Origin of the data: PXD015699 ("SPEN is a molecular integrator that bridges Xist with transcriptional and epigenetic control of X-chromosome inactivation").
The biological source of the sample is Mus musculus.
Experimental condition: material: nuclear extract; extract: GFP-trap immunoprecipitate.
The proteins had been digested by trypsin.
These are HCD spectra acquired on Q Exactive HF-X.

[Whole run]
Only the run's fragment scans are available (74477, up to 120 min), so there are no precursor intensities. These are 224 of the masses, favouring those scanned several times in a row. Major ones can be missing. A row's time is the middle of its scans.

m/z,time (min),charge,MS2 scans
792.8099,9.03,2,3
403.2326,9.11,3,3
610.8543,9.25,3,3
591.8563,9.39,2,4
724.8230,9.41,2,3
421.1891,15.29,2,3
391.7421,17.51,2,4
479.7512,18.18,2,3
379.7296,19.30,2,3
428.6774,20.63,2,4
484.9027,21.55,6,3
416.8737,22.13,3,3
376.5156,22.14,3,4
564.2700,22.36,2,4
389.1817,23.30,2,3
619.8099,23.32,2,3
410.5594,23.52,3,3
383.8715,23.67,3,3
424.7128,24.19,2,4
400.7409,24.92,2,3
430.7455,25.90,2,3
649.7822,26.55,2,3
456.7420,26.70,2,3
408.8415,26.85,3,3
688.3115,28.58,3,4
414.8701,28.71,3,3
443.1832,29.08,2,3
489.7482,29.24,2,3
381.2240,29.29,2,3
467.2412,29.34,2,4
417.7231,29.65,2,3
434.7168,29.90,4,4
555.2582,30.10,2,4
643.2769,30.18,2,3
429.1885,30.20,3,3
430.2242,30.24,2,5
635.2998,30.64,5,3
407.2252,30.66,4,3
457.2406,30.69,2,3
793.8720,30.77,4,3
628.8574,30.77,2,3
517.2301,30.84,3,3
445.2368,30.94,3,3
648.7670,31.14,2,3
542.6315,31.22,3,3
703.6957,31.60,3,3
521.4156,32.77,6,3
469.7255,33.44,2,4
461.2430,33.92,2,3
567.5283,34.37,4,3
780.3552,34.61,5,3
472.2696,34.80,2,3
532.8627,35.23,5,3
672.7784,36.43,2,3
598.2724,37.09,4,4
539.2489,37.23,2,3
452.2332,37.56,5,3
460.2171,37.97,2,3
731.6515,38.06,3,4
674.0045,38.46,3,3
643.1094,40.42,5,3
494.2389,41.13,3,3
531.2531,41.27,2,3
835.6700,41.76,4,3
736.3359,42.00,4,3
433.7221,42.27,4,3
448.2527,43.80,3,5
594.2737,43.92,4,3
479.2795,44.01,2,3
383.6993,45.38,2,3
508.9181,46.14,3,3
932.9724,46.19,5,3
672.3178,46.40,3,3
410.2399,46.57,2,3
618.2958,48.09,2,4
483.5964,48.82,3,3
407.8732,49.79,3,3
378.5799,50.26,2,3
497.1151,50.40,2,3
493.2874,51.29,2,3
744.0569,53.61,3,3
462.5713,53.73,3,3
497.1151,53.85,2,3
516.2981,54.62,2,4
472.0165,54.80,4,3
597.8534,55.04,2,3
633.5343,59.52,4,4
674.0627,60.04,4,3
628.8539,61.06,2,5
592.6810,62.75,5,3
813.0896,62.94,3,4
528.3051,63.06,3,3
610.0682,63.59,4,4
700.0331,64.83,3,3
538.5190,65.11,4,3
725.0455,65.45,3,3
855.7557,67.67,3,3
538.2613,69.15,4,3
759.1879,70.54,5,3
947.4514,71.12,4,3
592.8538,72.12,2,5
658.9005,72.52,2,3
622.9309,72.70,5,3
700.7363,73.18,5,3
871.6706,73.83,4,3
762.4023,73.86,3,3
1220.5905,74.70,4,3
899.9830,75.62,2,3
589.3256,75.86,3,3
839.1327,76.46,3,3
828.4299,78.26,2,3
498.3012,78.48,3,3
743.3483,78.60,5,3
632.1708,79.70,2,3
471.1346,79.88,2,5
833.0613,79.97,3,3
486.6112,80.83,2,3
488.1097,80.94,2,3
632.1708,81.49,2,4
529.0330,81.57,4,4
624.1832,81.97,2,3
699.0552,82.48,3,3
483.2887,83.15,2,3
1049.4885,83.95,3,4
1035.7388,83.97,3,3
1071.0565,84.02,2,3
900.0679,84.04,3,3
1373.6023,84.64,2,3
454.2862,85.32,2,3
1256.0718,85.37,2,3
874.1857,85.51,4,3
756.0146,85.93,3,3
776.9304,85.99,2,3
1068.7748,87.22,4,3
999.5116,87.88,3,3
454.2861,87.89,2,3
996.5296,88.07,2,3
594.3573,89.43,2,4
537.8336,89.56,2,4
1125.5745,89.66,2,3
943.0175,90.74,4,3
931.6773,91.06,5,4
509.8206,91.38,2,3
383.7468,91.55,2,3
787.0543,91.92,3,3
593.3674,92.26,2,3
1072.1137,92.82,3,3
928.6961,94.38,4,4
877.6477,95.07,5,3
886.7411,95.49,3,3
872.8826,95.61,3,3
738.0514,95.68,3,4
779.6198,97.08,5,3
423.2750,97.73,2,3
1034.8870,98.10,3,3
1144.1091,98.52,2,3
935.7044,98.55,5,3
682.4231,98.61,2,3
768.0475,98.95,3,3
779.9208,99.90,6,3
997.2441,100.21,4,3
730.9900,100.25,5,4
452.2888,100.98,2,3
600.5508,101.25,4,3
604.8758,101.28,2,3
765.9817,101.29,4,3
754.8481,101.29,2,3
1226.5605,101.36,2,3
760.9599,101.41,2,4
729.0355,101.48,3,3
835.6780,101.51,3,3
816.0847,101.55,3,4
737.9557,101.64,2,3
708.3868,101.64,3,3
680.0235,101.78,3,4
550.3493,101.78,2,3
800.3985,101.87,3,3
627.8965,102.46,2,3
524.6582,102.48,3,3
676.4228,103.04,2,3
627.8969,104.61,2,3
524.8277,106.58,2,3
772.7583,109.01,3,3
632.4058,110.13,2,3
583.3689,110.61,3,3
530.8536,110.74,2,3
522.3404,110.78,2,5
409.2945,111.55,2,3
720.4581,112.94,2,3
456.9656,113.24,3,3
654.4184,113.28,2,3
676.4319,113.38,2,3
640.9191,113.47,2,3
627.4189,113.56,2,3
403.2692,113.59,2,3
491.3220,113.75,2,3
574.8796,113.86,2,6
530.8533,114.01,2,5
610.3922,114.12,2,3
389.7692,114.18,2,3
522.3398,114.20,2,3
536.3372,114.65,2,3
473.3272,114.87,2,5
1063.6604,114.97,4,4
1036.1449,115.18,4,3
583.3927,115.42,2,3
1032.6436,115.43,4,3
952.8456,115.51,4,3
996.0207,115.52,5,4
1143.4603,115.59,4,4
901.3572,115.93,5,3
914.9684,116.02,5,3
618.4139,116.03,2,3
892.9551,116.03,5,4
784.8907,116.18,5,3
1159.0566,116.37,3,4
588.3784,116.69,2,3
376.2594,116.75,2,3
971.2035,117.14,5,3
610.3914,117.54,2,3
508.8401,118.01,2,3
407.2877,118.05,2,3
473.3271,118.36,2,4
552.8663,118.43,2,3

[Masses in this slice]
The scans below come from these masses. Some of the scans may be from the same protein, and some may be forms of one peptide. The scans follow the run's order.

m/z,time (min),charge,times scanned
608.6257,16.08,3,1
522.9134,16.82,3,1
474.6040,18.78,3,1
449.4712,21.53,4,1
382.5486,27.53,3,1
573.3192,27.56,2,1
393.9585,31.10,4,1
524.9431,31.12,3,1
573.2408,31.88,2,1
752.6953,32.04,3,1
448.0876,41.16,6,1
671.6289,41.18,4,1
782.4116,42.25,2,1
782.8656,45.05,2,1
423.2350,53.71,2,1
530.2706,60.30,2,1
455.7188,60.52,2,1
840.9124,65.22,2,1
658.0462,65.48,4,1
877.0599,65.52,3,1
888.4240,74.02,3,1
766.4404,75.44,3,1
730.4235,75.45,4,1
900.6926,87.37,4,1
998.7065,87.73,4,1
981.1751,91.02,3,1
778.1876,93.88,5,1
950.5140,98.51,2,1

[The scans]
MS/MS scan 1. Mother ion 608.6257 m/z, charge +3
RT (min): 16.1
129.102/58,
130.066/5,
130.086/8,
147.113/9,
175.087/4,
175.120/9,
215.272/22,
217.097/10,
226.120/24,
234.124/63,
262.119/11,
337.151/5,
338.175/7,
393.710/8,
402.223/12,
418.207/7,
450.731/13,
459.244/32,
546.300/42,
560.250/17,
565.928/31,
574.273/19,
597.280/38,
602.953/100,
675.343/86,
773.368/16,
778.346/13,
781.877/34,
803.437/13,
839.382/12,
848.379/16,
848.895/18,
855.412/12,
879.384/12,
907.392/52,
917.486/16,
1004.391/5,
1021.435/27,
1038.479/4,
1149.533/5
Candidates:
1. NFGRESSENKENREK	99%
Peak identities: 147.113 -> y1 +K; 546.300 -> y4 +NRE; 675.343 -> y5 +E; 338.175 -> y5++; 803.437 -> y6 +K; 402.223 -> y6++; 917.486 -> y7 +N; 459.244 -> y7++; 781.877 -> y13++; 855.412 -> y14++ +F; 262.119 -> b2 +NF; 778.346 -> b7; 907.392 -> b8 +E; 1021.435 -> b9 +N; 1149.533 -> b10 +K; 839.382 -> b14++; 129.102 -> y1-H2O; 130.086 -> y1-NH3; 393.710 -> y6-NH3++; 450.731 -> y7-NH3++; 773.368 -> y13-NH3++; 234.124 -> a2; 602.953 -> parent-NH3+++

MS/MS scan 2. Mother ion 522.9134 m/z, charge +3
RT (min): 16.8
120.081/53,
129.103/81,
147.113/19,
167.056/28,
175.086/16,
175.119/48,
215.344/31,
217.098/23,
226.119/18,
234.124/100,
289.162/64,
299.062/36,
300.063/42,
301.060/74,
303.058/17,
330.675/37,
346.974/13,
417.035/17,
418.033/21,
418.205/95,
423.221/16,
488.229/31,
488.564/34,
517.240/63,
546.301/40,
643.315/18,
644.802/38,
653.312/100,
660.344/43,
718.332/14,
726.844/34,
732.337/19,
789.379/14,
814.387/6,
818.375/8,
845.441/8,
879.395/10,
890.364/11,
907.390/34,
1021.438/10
Relative to scan 1, this peptide measures about 257.14 Da lighter. The peaks in common include scan 1's b8 and b9. Shifted by that mass, divided by the ion's charge: scan 1's y4 to 289.162 (y2 here), y5 to 418.205 (y3 here), y6 to 546.301 (y4 here), y7 to 660.344 (y5 here), y7++ to 330.675 (y5++ here).
Candidates:
1. NFGRESSENKENR	99%
Peak identities: 175.119 -> y1 +R; 289.162 -> y2 +N; 418.205 -> y3 +E; 546.301 -> y4 +K; 660.344 -> y5 +N; 330.675 -> y5++; 789.379 -> y6 +E; 653.312 -> y11++; 726.844 -> y12++ +F; 907.390 -> b8; 1021.438 -> b9 +N; 643.315 -> y5-NH3; 644.802 -> y11-NH3++; 718.332 -> y12-NH3++; 890.364 -> b8-NH3; 234.124 -> a2; 879.395 -> a8; 517.240 -> parent-NH3+++; 120.081 -> F immonium

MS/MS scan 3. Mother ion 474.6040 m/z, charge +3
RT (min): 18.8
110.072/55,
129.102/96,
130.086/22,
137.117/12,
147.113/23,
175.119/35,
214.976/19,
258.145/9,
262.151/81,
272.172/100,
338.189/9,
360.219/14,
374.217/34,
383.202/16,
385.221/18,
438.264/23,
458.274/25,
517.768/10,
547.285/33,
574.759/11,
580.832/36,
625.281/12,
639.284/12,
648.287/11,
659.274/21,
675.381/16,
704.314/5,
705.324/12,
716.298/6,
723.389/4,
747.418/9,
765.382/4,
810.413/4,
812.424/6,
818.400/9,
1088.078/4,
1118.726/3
Candidates:
1. RLDKPHKGLDSR	99%
Peak identities: 175.119 -> y1 +R; 262.151 -> y2 +S; 547.285 -> y5 +GLD; 675.381 -> y6 +K; 338.189 -> y6++; 385.221 -> b3 +RLD; 747.418 -> b6 +KPH; 374.217 -> b6++; 438.264 -> b7++ +K; 580.832 -> b10++ +GLD; 110.072 -> H immonium

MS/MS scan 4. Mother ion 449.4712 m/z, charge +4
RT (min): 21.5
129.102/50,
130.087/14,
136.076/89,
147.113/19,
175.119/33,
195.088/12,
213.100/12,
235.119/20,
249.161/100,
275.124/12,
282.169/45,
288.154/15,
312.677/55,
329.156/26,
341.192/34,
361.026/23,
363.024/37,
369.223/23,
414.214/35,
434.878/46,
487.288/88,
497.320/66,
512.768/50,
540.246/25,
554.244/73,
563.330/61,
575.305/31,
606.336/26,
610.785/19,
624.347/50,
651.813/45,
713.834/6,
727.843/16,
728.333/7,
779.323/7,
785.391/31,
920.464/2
Candidates:
1. GRDYRDNTELPHHGK	90%
Peak identities: 147.113 -> y1 +K; 341.192 -> y3 +HG; 575.305 -> y5 +PH; 288.154 -> y5++; 329.156 -> b3 +GRD; 554.244 -> b9++; 610.785 -> b10++ +L; 727.843 -> b12++ +PH; 129.102 -> y1-H2O; 130.087 -> y1-NH3; 136.076 -> Y immonium

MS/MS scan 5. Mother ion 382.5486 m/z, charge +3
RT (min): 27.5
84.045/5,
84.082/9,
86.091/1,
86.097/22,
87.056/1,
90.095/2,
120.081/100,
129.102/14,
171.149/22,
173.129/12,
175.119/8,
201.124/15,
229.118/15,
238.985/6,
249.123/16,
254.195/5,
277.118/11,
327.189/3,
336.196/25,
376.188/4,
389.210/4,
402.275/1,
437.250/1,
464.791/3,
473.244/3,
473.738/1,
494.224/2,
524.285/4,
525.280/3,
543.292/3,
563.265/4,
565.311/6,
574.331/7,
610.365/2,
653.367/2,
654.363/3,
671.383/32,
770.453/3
Candidates:
1. FEVVPGKNQK	99%
Peak identities: 389.210 -> y3 +NQK; 574.331 -> y5 +GK; 671.383 -> y6 +P; 336.196 -> y6++; 770.453 -> y7 +V; 277.118 -> b2 +FE; 376.188 -> b3 +V; 129.102 -> y1-H2O; 654.363 -> y6-NH3; 249.123 -> a2; 201.124 -> EV-CO internal; 229.118 -> EV internal; 525.280 -> PGKNQ internal; 84.045 -> E-H2O immonium; 84.082 -> K-NH3 immonium; 87.056 -> N immonium; 120.081 -> F immonium

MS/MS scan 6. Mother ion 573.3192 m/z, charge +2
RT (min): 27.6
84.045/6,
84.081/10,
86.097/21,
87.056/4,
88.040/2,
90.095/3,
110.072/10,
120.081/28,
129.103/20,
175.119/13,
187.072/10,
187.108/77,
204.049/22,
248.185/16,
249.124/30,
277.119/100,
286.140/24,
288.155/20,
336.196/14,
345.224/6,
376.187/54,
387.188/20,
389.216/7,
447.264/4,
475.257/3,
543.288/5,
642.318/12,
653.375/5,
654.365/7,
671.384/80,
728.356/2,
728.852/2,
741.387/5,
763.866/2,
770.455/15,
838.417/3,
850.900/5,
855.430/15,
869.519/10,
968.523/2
Same neutral mass as scan 5, at another charge and at about the same time. The peaks in common include that scan's b2, b3, y3, y6, y6++ and y7.
Candidates:
1. FEVVPGKNQK	90%
Peak identities: 389.216 -> y3 +NQK; 671.384 -> y6 +PGK; 336.196 -> y6++; 770.455 -> y7 +V; 869.519 -> y8 +V; 277.119 -> b2 +FE; 376.187 -> b3 +V; 475.257 -> b4 +V; 129.103 -> y1-H2O; 249.124 -> a2; 447.264 -> a4; 84.045 -> E-H2O immonium; 84.081 -> K-NH3 immonium; 87.056 -> N immonium; 120.081 -> F immonium

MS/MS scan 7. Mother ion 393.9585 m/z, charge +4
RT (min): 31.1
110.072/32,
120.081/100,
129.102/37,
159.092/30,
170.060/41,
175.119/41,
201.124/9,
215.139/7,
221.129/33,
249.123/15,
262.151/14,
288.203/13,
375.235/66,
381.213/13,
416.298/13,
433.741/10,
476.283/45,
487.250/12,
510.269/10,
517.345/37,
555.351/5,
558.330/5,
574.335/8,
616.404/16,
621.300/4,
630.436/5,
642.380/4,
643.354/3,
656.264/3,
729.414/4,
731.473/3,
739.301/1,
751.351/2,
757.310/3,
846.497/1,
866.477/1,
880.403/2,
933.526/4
Candidates:
1. WTSQHSDTLTLRK	99%
Peak identities: 416.298 -> y3 +LRK; 517.345 -> y4 +T; 630.436 -> y5 +L; 731.473 -> y6 +T; 846.497 -> y7 +D; 933.526 -> y8 +S; 643.354 -> y11++ +SQH; 129.102 -> y1-H2O; 110.072 -> H immonium; 159.092 -> W immonium

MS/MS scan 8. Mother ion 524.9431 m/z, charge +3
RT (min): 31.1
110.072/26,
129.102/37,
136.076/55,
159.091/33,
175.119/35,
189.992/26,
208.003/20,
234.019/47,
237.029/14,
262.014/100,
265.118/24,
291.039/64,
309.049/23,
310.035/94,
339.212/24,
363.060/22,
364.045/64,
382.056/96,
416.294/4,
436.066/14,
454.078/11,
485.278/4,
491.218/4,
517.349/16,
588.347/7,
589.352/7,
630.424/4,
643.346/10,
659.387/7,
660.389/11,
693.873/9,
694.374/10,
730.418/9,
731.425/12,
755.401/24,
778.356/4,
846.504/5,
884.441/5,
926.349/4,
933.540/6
The same neutral mass as scan 7, at another charge and at about the same time. The peaks in common include that scan's y3, y4, y5, y7, y8 and y11++.
Candidates:
1. WTSQHSDTLTLRK	90%
Peak identities: 416.294 -> y3 +LRK; 517.349 -> y4 +T; 630.424 -> y5 +L; 846.504 -> y7 +DT; 933.540 -> y8 +S; 643.346 -> y11++ +SQH; 693.873 -> y12++ +T; 129.102 -> y1-H2O; 926.349 -> b8-NH3; 110.072 -> H immonium; 159.091 -> W immonium; 694.374 -> y12++ iso1

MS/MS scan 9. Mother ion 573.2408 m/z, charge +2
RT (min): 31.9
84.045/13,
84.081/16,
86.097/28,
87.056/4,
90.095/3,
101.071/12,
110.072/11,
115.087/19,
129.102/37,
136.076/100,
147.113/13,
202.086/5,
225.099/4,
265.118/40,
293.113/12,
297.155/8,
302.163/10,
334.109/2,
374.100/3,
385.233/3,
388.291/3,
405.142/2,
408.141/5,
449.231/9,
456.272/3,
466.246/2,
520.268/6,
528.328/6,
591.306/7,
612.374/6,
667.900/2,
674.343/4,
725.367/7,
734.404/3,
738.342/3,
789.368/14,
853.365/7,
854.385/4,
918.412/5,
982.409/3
Candidates: no peptide assigned

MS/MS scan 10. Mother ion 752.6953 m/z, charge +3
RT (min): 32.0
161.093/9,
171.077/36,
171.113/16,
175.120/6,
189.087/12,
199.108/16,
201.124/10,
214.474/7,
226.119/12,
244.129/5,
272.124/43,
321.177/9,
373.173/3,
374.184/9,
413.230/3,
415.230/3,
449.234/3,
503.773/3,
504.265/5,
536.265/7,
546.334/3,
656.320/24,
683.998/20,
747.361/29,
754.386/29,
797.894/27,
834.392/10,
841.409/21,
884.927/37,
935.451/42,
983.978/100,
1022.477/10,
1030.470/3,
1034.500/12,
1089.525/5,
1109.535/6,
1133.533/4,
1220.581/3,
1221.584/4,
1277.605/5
Candidates:
1. STTPTSSPFRATSTSPNSQSSK	99%
Peak identities: 321.177 -> y3 +SSK; 161.093 -> y3++; 449.234 -> y4 +Q; 536.265 -> y5 +S; 747.361 -> y7 +PN; 374.184 -> y7++; 834.392 -> y8 +S; 935.451 -> y9 +T; 1022.477 -> y10 +S; 797.894 -> y15++; 841.409 -> y16++ +S; 884.927 -> y17++ +S; 983.978 -> y19++ +PT; 656.320 -> y19+++; 1034.500 -> y20++ +T; 189.087 -> b2 +ST; 171.077 -> b2-H2O; 272.124 -> b3-H2O; 171.113 -> TP-CO internal; 199.108 -> TP internal; 373.173 -> PTSS internal

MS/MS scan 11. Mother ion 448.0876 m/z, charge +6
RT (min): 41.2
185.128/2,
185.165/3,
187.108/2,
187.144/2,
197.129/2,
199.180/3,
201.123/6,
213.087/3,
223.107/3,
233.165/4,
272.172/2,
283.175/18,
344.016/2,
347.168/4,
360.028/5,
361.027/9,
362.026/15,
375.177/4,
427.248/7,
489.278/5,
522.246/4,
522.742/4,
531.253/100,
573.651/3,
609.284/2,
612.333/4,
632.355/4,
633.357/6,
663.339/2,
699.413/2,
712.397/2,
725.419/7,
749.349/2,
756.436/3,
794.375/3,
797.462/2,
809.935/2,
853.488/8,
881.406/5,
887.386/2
Candidates:
1. AQKLPDLSLVENKEHKPGPIGKER	60%
Peak identities: 489.278 -> y4; 699.413 -> y6 +PI; 756.436 -> y7 +G; 809.935 -> y14++

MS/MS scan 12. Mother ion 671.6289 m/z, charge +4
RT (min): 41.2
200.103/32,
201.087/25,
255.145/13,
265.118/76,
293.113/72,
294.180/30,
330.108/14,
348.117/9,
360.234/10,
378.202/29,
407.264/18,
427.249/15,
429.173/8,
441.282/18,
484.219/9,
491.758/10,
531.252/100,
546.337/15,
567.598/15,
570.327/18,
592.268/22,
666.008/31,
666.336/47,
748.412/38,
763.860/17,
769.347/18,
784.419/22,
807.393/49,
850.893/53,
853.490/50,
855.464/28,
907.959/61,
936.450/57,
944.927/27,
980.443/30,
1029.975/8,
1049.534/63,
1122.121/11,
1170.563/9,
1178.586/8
Candidates:
1. AQKLPDLSLVENKEHKPGPIGKER	60%
Peak identities: 1122.121 -> y20++; 748.412 -> y20+++; 200.103 -> b2 +AQ; 441.282 -> b4 +KL; 853.490 -> b8; 427.249 -> b8++

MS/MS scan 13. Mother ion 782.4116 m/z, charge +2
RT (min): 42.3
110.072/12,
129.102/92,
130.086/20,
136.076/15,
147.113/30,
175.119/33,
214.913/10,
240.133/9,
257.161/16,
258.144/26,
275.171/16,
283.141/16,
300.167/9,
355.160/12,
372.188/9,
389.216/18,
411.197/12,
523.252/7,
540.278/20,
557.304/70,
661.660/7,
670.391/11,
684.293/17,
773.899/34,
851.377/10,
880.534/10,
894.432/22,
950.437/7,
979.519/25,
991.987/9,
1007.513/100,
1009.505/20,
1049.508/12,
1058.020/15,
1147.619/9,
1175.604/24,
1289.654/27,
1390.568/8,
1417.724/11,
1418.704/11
Candidates:
1. [Gln->pyro-Glu]-QAESERPILPANQK	90%
Peak identities: 147.113 -> y1 +K; 275.171 -> y2 +Q; 389.216 -> y3 +N; 557.304 -> y5 +PA; 670.391 -> y6 +L; 880.534 -> y8 +PI; 684.293 -> b6; 894.432 -> b8 +PI; 1007.513 -> b9 +L; 1175.604 -> b11 +PA; 1289.654 -> b12 +N; 1417.724 -> b13 +Q; 129.102 -> y1-H2O; 130.086 -> y1-NH3; 257.161 -> y2-H2O; 258.144 -> y2-NH3; 372.188 -> y3-NH3; 540.278 -> y5-NH3; 979.519 -> a9; 773.899 -> parent-NH3++; 283.141 -> PAN internal; 411.197 -> PANQ internal

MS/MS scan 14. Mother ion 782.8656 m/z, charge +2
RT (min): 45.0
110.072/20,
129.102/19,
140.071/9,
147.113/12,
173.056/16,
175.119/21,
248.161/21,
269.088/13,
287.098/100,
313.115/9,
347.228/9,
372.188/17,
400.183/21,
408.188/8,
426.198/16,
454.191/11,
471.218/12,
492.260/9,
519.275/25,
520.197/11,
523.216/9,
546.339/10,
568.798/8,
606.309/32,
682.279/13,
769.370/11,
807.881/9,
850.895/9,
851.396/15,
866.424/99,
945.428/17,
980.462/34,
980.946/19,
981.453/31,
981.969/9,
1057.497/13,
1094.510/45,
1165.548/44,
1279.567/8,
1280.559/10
Candidates:
1. DGNLANNPYSGDVTK	99%
Peak identities: 147.113 -> y1 +K; 248.161 -> y2 +T; 347.228 -> y3 +V; 519.275 -> y5 +GD; 606.309 -> y6 +S; 769.370 -> y7 +Y; 866.424 -> y8 +P; 980.462 -> y9 +N; 1094.510 -> y10 +N; 1165.548 -> y11 +A; 173.056 -> b2 +DG; 287.098 -> b3 +N; 400.183 -> b4 +L; 471.218 -> b5 +A; 129.102 -> y1-H2O; 269.088 -> b3-H2O; 454.191 -> b5-NH3; 682.279 -> b7-NH3; 372.188 -> a4

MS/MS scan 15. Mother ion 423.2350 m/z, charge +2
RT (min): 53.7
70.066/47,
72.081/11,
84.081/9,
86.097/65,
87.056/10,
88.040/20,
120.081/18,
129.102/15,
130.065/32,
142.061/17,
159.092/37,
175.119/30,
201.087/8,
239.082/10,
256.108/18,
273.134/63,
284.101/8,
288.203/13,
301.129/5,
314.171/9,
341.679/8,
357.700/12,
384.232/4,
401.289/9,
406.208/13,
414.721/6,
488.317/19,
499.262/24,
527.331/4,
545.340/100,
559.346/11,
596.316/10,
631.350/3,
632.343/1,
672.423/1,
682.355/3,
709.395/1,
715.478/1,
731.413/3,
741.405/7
Candidates:
1. NWGSLLR	99%
Peak identities: 175.119 -> y1 +R; 288.203 -> y2 +L; 401.289 -> y3 +L; 488.317 -> y4 +S; 545.340 -> y5 +G; 731.413 -> y6 +W; 301.129 -> b2 +NW; 527.331 -> y5-H2O; 357.700 -> y6-NH3++; 284.101 -> b2-NH3; 87.056 -> a1; 273.134 -> a2; 414.721 -> parent-NH3++; 86.097 -> L/I immonium; 159.092 -> W immonium

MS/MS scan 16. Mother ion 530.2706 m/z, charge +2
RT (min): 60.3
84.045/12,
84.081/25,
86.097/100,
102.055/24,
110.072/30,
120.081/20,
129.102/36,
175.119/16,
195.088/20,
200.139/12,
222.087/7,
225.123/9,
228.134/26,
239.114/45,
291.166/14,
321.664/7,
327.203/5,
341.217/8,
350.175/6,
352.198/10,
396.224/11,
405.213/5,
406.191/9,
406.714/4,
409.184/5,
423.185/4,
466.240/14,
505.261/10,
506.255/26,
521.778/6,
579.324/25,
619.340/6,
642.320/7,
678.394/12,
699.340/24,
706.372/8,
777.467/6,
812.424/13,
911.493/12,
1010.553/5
Candidates:
1. [Gln->pyro-Glu]-QLESITTER	90%
Peak identities: 175.119 -> y1 +R; 405.213 -> y3 +TE; 506.255 -> y4 +T; 619.340 -> y5 +I; 706.372 -> y6 +S; 225.123 -> b2 +[Gln->pyro-Glu]-QL; 466.240 -> y8-NH3++; 423.185 -> b4-H2O; 84.045 -> a1; 86.097 -> L/I immonium; 102.055 -> E immonium

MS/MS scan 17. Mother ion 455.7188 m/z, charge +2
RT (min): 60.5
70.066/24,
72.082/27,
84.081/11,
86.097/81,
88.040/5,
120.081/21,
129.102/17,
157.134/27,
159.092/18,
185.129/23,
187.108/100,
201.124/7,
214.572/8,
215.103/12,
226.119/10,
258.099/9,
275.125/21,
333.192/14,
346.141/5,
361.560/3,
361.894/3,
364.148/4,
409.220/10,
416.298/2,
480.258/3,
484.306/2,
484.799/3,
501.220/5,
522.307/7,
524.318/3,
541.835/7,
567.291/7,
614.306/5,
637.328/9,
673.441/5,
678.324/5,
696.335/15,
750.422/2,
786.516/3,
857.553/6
Candidates:
1. DVESFWK	98%
Peak identities: 333.192 -> y2 +WK; 480.258 -> y3 +F; 567.291 -> y4 +S; 696.335 -> y5 +E; 215.103 -> b2 +DV; 129.102 -> y1-H2O; 678.324 -> y5-H2O; 88.040 -> a1; 187.108 -> a2; 346.141 -> ESF-H2O internal; 364.148 -> ESF internal; 72.082 -> V immonium; 84.081 -> K-NH3 immonium; 120.081 -> F immonium; 159.092 -> W immonium

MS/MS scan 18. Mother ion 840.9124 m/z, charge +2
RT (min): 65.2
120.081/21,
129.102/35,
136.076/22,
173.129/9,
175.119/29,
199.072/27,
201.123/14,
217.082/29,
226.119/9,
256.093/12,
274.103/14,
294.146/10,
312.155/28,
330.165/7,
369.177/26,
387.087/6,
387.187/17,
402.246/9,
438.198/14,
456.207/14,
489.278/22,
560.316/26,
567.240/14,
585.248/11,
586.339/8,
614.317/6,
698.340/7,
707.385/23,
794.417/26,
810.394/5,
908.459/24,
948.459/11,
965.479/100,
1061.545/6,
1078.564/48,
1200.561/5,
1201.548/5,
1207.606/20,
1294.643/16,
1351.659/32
Candidates:
1. ESIGSELGNSFASNIR	99%
Peak identities: 175.119 -> y1 +R; 402.246 -> y3 +NI; 489.278 -> y4 +S; 560.316 -> y5 +A; 707.385 -> y6 +F; 794.417 -> y7 +S; 908.459 -> y8 +N; 965.479 -> y9 +G; 1078.564 -> y10 +L; 1207.606 -> y11 +E; 1294.643 -> y12 +S; 1351.659 -> y13 +G; 217.082 -> b2 +ES; 330.165 -> b3 +I; 387.187 -> b4 +G; 948.459 -> y9-NH3; 1061.545 -> y10-NH3; 199.072 -> b2-H2O; 312.155 -> b3-H2O; 369.177 -> b4-H2O; 456.207 -> b5-H2O; 585.248 -> b6-H2O; 698.340 -> b7-H2O; 173.129 -> SI-CO internal; 201.123 -> SI internal; 256.093 -> GSE-H2O internal; 274.103 -> GSE internal; 120.081 -> F immonium

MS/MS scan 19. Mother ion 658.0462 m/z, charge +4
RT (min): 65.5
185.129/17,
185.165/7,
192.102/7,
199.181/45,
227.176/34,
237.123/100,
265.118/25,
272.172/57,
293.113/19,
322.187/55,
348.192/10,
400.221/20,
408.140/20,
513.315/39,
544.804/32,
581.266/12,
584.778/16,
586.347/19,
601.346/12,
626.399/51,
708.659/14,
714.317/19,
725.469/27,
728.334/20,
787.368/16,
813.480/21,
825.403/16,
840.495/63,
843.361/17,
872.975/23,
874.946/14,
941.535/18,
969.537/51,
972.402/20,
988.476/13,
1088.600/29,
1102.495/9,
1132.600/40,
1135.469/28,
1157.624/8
Candidates:
1. TYSTDWHVVNYKYEDFSGDFR	90%
Peak identities: 322.187 -> y2 +FR; 581.266 -> y5 +SGD; 728.334 -> y6 +F; 843.361 -> y7 +D; 972.402 -> y8 +E; 1135.469 -> y9 +Y; 265.118 -> b2 +TY; 237.123 -> a2; 408.140 -> YED internal
Looks chimeric with: ALYEDVILQPR, 2+, precursor 658.86. Ions: 185.129 -> b2; 272.172 -> y2; 348.192 -> b3; 513.315 -> y4; 626.399 -> y5; 725.469 -> y6; 840.495 -> y7; 969.537 -> y8; 1132.600 -> y9

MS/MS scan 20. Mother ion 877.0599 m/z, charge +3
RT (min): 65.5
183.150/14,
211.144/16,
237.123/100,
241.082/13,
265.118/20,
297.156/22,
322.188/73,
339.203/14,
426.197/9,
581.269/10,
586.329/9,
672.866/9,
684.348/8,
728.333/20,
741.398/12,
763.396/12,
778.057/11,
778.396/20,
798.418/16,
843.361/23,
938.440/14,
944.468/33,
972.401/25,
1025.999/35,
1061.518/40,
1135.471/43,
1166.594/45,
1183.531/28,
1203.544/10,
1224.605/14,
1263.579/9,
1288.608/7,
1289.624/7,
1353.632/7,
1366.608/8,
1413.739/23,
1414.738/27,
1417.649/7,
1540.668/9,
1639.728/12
Same neutral mass as scan 19, at another charge and at about the same time. The peaks in common include scan 19's b2, y2, y5, y6, y7, y8 and y9.
Candidates:
1. TYSTDWHVVNYKYEDFSGDFR	99%
Peak identities: 322.188 -> y2 +FR; 581.269 -> y5 +SGD; 728.333 -> y6 +F; 843.361 -> y7 +D; 972.401 -> y8 +E; 1135.471 -> y9 +Y; 1263.579 -> y10 +K; 1540.668 -> y12 +NY; 1639.728 -> y13 +V; 938.440 -> y15++ +HV; 265.118 -> b2 +TY; 1203.544 -> b10; 1366.608 -> b11 +Y; 237.123 -> a2

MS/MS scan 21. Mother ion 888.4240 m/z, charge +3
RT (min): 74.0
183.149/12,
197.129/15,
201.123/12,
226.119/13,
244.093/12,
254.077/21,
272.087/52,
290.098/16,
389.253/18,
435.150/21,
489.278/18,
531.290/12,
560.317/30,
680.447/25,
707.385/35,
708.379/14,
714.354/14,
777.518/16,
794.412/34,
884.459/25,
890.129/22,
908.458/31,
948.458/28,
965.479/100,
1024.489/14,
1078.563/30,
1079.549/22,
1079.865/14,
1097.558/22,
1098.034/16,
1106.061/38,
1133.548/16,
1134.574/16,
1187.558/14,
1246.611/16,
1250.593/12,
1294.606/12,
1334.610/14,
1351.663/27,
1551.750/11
Compared with scan 18, the neutral mass is about 982.44 Da heavier. Recurring here: that scan's y4, y5, y6, y7, y8, y9, y10 and y13.
Candidates:
1. DSSYPFASKESIGSELGNSFASNIR	99%
Peak identities: 489.278 -> y4; 560.317 -> y5 +A; 707.385 -> y6 +F; 794.412 -> y7 +S; 908.458 -> y8 +N; 965.479 -> y9 +G; 1078.563 -> y10 +L; 1351.663 -> y13 +GSE; 1551.750 -> y15 +SI; 1106.061 -> y21++; 290.098 -> b3 +DSS; 1334.610 -> y13-NH3; 1097.558 -> y21-NH3++; 272.087 -> b3-H2O; 435.150 -> b4-H2O; 1294.606 -> b12-H2O; 201.123 -> SI internal; 531.290 -> PFASK internal

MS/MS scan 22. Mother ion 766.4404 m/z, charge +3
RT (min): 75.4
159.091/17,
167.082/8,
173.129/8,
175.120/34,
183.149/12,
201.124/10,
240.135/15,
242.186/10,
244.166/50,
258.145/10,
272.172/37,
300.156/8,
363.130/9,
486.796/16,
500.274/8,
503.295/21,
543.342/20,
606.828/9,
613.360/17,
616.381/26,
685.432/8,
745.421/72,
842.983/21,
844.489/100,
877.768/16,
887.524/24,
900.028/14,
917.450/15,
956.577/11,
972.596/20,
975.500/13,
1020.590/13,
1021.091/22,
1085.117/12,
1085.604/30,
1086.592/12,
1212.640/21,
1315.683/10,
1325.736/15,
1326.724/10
Candidates:
1. KEELLKQLDDLKVELSQLR	99%
Peak identities: 175.120 -> y1 +R; 503.295 -> y4 +SQL; 616.381 -> y5 +L; 745.421 -> y6 +E; 844.489 -> y7 +V; 972.596 -> y8 +K; 486.796 -> y8++; 543.342 -> y9++ +L; 842.983 -> y14++; 1020.590 -> y17++ +ELL; 1085.117 -> y18++ +E; 258.145 -> b2 +KE; 500.274 -> b4 +EL; 613.360 -> b5 +L; 1212.640 -> b10; 606.828 -> b10++; 1325.736 -> b11 +L; 240.135 -> b2-H2O; 173.129 -> LS-CO internal; 201.124 -> LS internal; 242.186 -> LK internal; 1021.091 -> y17++ iso1

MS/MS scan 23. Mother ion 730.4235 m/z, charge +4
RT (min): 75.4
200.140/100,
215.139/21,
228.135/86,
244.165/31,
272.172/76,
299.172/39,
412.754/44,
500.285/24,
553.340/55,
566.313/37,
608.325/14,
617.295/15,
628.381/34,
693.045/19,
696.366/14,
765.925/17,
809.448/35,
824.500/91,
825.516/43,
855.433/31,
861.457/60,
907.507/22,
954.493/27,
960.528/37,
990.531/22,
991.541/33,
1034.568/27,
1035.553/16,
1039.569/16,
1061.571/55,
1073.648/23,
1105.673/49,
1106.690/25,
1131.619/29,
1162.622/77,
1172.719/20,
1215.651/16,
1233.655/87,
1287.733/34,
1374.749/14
Candidates:
1. LLSLLRDVYVDSKDPVPALPVKVEPR	90%
Peak identities: 272.172 -> y2 +PR; 500.285 -> y4 +VE; 628.381 -> y5 +K; 824.500 -> y7 +PV; 412.754 -> y7++; 1105.673 -> y10 +PAL; 553.340 -> y10++; 1287.733 -> b11; 809.448 -> b14++ +SKD; 907.507 -> b16++ +PV
Looks chimeric with: NLATTVTEEILEK, 2+, precursor 730.90. Ions: 228.135 -> b2; 299.172 -> b3; 861.457 -> y7; 960.528 -> y8; 1061.571 -> y9; 1162.622 -> y10; 1233.655 -> y11

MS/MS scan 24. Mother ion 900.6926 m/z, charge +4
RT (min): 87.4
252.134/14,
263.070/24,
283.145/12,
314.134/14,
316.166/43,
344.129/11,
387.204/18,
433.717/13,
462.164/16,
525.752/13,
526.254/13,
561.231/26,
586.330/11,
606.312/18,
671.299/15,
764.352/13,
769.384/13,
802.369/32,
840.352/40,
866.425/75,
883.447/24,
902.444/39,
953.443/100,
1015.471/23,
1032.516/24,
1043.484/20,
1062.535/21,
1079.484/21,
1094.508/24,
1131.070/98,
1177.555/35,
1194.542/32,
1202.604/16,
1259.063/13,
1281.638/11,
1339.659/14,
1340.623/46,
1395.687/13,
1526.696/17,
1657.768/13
Against scan 14, the neutral mass is about 2035.02 Da heavier. Shared peaks include that scan's y6, y7, y8 and y10.
Candidates:
1. LPMDYYGIPFAAPTALASRDGNLANNPYSGDVTK	60%
Peak identities: 606.312 -> y6; 769.384 -> y7 +Y; 866.425 -> y8 +P; 433.717 -> y8++; 1094.508 -> y10 +NN; 1131.070 -> y22++; 840.352 -> b7; 953.443 -> b8 +I; 1339.659 -> b12; 316.166 -> PFA internal; 344.129 -> PMD internal; 387.204 -> PFAA internal

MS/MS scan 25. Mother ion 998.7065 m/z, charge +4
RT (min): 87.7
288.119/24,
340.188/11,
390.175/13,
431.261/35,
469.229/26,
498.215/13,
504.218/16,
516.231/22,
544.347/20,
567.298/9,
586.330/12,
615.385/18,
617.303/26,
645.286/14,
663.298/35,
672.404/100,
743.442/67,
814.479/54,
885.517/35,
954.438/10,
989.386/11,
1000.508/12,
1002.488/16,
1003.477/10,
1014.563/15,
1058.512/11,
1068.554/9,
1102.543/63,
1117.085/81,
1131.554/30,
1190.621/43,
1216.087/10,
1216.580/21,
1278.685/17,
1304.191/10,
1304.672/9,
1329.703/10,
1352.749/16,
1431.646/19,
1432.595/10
Candidates:
1. SAELDFPLEEPDSMGGDSGSMDEKDPLGAEAAAGALGQVK	90%
Peak identities: 431.261 -> y4; 544.347 -> y5 +L; 615.385 -> y6 +A; 672.404 -> y7 +G; 743.442 -> y8 +A; 814.479 -> y9 +A; 885.517 -> y10 +A; 1014.563 -> y11 +E; 1352.749 -> y15; 1216.087 -> y26++; 954.438 -> y30+++; 288.119 -> b3 +SAE; 516.231 -> b5 +LD; 663.298 -> b6 +F; 1002.488 -> b9 +PLE; 498.215 -> b5-H2O; 645.286 -> b6-H2O; 340.188 -> PLE internal; 469.229 -> PLEE internal; 1216.580 -> y26++ iso1
Looks chimeric with: NFQNIFPPSATLHLSNIPPSVTMDDLK, 3+, precursor 999.51. Ions: 390.175 -> b3; 504.218 -> b4; 617.303 -> b5; 1102.543 -> y10

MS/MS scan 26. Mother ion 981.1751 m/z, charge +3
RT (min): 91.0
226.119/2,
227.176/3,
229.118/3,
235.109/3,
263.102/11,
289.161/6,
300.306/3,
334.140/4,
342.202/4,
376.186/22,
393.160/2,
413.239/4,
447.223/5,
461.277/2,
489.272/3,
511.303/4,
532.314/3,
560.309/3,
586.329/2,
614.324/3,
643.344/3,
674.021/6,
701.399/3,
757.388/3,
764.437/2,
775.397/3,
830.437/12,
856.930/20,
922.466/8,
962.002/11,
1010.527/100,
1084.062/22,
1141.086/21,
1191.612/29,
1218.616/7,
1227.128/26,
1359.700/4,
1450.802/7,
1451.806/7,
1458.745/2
Candidates:
1. FDLLATNFPPLPGSSSRVPDELGLENR	90%
Peak identities: 289.161 -> y2 +NR; 701.399 -> y6; 830.437 -> y7 +E; 856.930 -> y16++; 962.002 -> y18++ +PL; 1010.527 -> y19++ +P; 1084.062 -> y20++ +F; 1141.086 -> y21++ +N; 1191.612 -> y22++ +T; 1227.128 -> y23++ +A; 263.102 -> b2 +FD; 376.186 -> b3 +L; 489.272 -> b4 +L; 560.309 -> b5 +A; 775.397 -> b7 +TN; 922.466 -> b8 +F; 1218.616 -> y23-NH3++; 643.344 -> b6-H2O; 757.388 -> b7-H2O; 235.109 -> a2; 461.277 -> a4; 532.314 -> a5; 227.176 -> LL internal; 229.118 -> DL internal; 342.202 -> DLL internal; 413.239 -> DLLA internal

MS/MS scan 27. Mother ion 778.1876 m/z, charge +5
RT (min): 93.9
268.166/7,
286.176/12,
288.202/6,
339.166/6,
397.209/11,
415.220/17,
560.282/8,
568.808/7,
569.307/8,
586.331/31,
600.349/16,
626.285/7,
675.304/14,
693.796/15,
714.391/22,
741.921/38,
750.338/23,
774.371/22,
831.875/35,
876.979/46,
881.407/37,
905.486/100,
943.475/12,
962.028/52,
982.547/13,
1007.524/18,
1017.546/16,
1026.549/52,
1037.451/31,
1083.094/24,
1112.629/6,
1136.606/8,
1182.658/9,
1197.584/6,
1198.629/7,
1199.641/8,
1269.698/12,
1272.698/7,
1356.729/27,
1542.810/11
Candidates:
1. TRDDSADYIPHDIYVIGTQEDPLGEKEWLELLR	90%
Peak identities: 288.202 -> y2 +LR; 1272.698 -> y10; 741.921 -> y12++ +PL; 1037.451 -> b9; 693.796 -> b12++ +PHD; 750.338 -> b13++ +I; 831.875 -> b14++ +Y; 881.407 -> b15++ +V; 1198.629 -> y9-NH3; 268.166 -> PLG internal; 397.209 -> PLGE internal; 1199.641 -> y9-NH3 iso1

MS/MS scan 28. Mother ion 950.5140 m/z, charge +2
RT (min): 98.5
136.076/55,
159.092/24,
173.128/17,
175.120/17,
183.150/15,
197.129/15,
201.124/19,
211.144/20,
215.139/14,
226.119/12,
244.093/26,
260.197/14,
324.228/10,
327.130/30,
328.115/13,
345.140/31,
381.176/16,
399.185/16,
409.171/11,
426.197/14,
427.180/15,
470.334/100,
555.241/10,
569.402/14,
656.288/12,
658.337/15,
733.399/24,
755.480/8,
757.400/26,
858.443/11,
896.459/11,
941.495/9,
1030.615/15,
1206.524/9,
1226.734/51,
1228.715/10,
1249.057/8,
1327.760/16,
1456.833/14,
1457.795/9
Candidates:
1. QDTVETPVGFAWVPLLK	99%
Peak identities: 260.197 -> y2 +LK; 470.334 -> y4 +PL; 569.402 -> y5 +V; 755.480 -> y6 +W; 1030.615 -> y9 +GFA; 1226.734 -> y11 +PV; 1456.833 -> y13 +ET; 244.093 -> b2 +QD; 345.140 -> b3 +T; 327.130 -> b3-H2O; 328.115 -> b3-NH3; 426.197 -> b4-H2O; 427.180 -> b4-NH3; 555.241 -> b5-H2O; 656.288 -> b6-H2O; 173.128 -> TV-CO internal; 183.150 -> PL-CO internal; 197.129 -> PV internal; 201.124 -> TV internal; 211.144 -> PL internal; 324.228 -> PLL internal; 658.337 -> PVGFAW internal; 159.092 -> W immonium

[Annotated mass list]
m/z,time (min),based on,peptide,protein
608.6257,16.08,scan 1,NFGRESSENKENREK,Ubap2
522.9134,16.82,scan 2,NFGRESSENKENR,Ubap2
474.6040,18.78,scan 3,RLDKPHKGLDSR,Zmym4
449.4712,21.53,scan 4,GRDYRDNTELPHHGK,Inpp5d
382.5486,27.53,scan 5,FEVVPGKNQK,Dgcr8
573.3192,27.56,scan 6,FEVVPGKNQK,Dgcr8
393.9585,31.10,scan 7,WTSQHSDTLTLRK,Larp1
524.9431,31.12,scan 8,WTSQHSDTLTLRK,Larp1
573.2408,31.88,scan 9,unassigned,-
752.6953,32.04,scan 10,STTPTSSPFRATSTSPNSQSSK,Prrc2c
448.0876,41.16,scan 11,AQKLPDLSLVENKEHKPGPIGKER (uncertain),"Prrc2c, if the peptide is right"
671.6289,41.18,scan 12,AQKLPDLSLVENKEHKPGPIGKER (uncertain),"Prrc2c, if the peptide is right"
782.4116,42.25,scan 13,[Gln->pyro-Glu]-QAESERPILPANQK,Dgcr8
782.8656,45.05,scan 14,DGNLANNPYSGDVTK,Ubap2
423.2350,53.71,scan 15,NWGSLLR,Dgcr8
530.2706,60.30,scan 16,[Gln->pyro-Glu]-QLESITTER,-
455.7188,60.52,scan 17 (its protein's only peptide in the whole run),DVESFWK,Scmh1 (rests on one peptide)
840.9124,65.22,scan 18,ESIGSELGNSFASNIR,Zmym4
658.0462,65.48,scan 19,TYSTDWHVVNYKYEDFSGDFR,Dock11
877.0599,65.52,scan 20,TYSTDWHVVNYKYEDFSGDFR,Dock11
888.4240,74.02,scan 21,DSSYPFASKESIGSELGNSFASNIR,Zmym4
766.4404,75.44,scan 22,KEELLKQLDDLKVELSQLR,Rpl35
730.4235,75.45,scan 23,LLSLLRDVYVDSKDPVPALPVKVEPR,Ndufaf4
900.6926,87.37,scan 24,LPMDYYGIPFAAPTALASRDGNLANNPYSGDVTK (uncertain),"Ubap2, if the peptide is right"
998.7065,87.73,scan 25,SAELDFPLEEPDSMGGDSGSMDEKDPLGAEAAAGALGQVK,Dgcr8
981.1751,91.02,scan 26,FDLLATNFPPLPGSSSRVPDELGLENR,Larp4
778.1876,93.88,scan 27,TRDDSADYIPHDIYVIGTQEDPLGEKEWLELLR,Inpp5d
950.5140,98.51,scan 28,QDTVETPVGFAWVPLLK,Dock11

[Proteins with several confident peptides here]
- Scans 1, 2 and 14: 3 peptides of Ubiquitin-associated protein 2 (Ubap2, Q91VX2). These scans cover residues 108-122 and 868-882 of its 1132 residues. Scan 24 may belong here too.
- Scans 3, 18 and 21: 3 peptides of Zinc finger MYM-type protein 4 (Zmym4, A2A791). These scans cover residues 182-193 and 224-248 of its 1549 residues.
- Scans 4 and 27: 2 peptides of Phosphatidylinositol 3,4,5-trisphosphate 5-phosphatase 1 (Inpp5d, Q9ES52). These scans cover residues 437-469 and 1163-1177 of its 1191 residues.
- Scans 5, 6, 13, 15 and 25: 4 peptides of Microprocessor complex subunit DGCR8 (Dgcr8, Q9EQM6). These scans cover residues 385-424, 475-488, 641-650 and 690-696 of its 773 residues.
- Scans 19, 20 and 28: 2 peptides of Dedicator of cytokinesis protein 11 (Dock11, A2AF47). These scans cover residues 107-127 and 748-764 of its 2073 residues.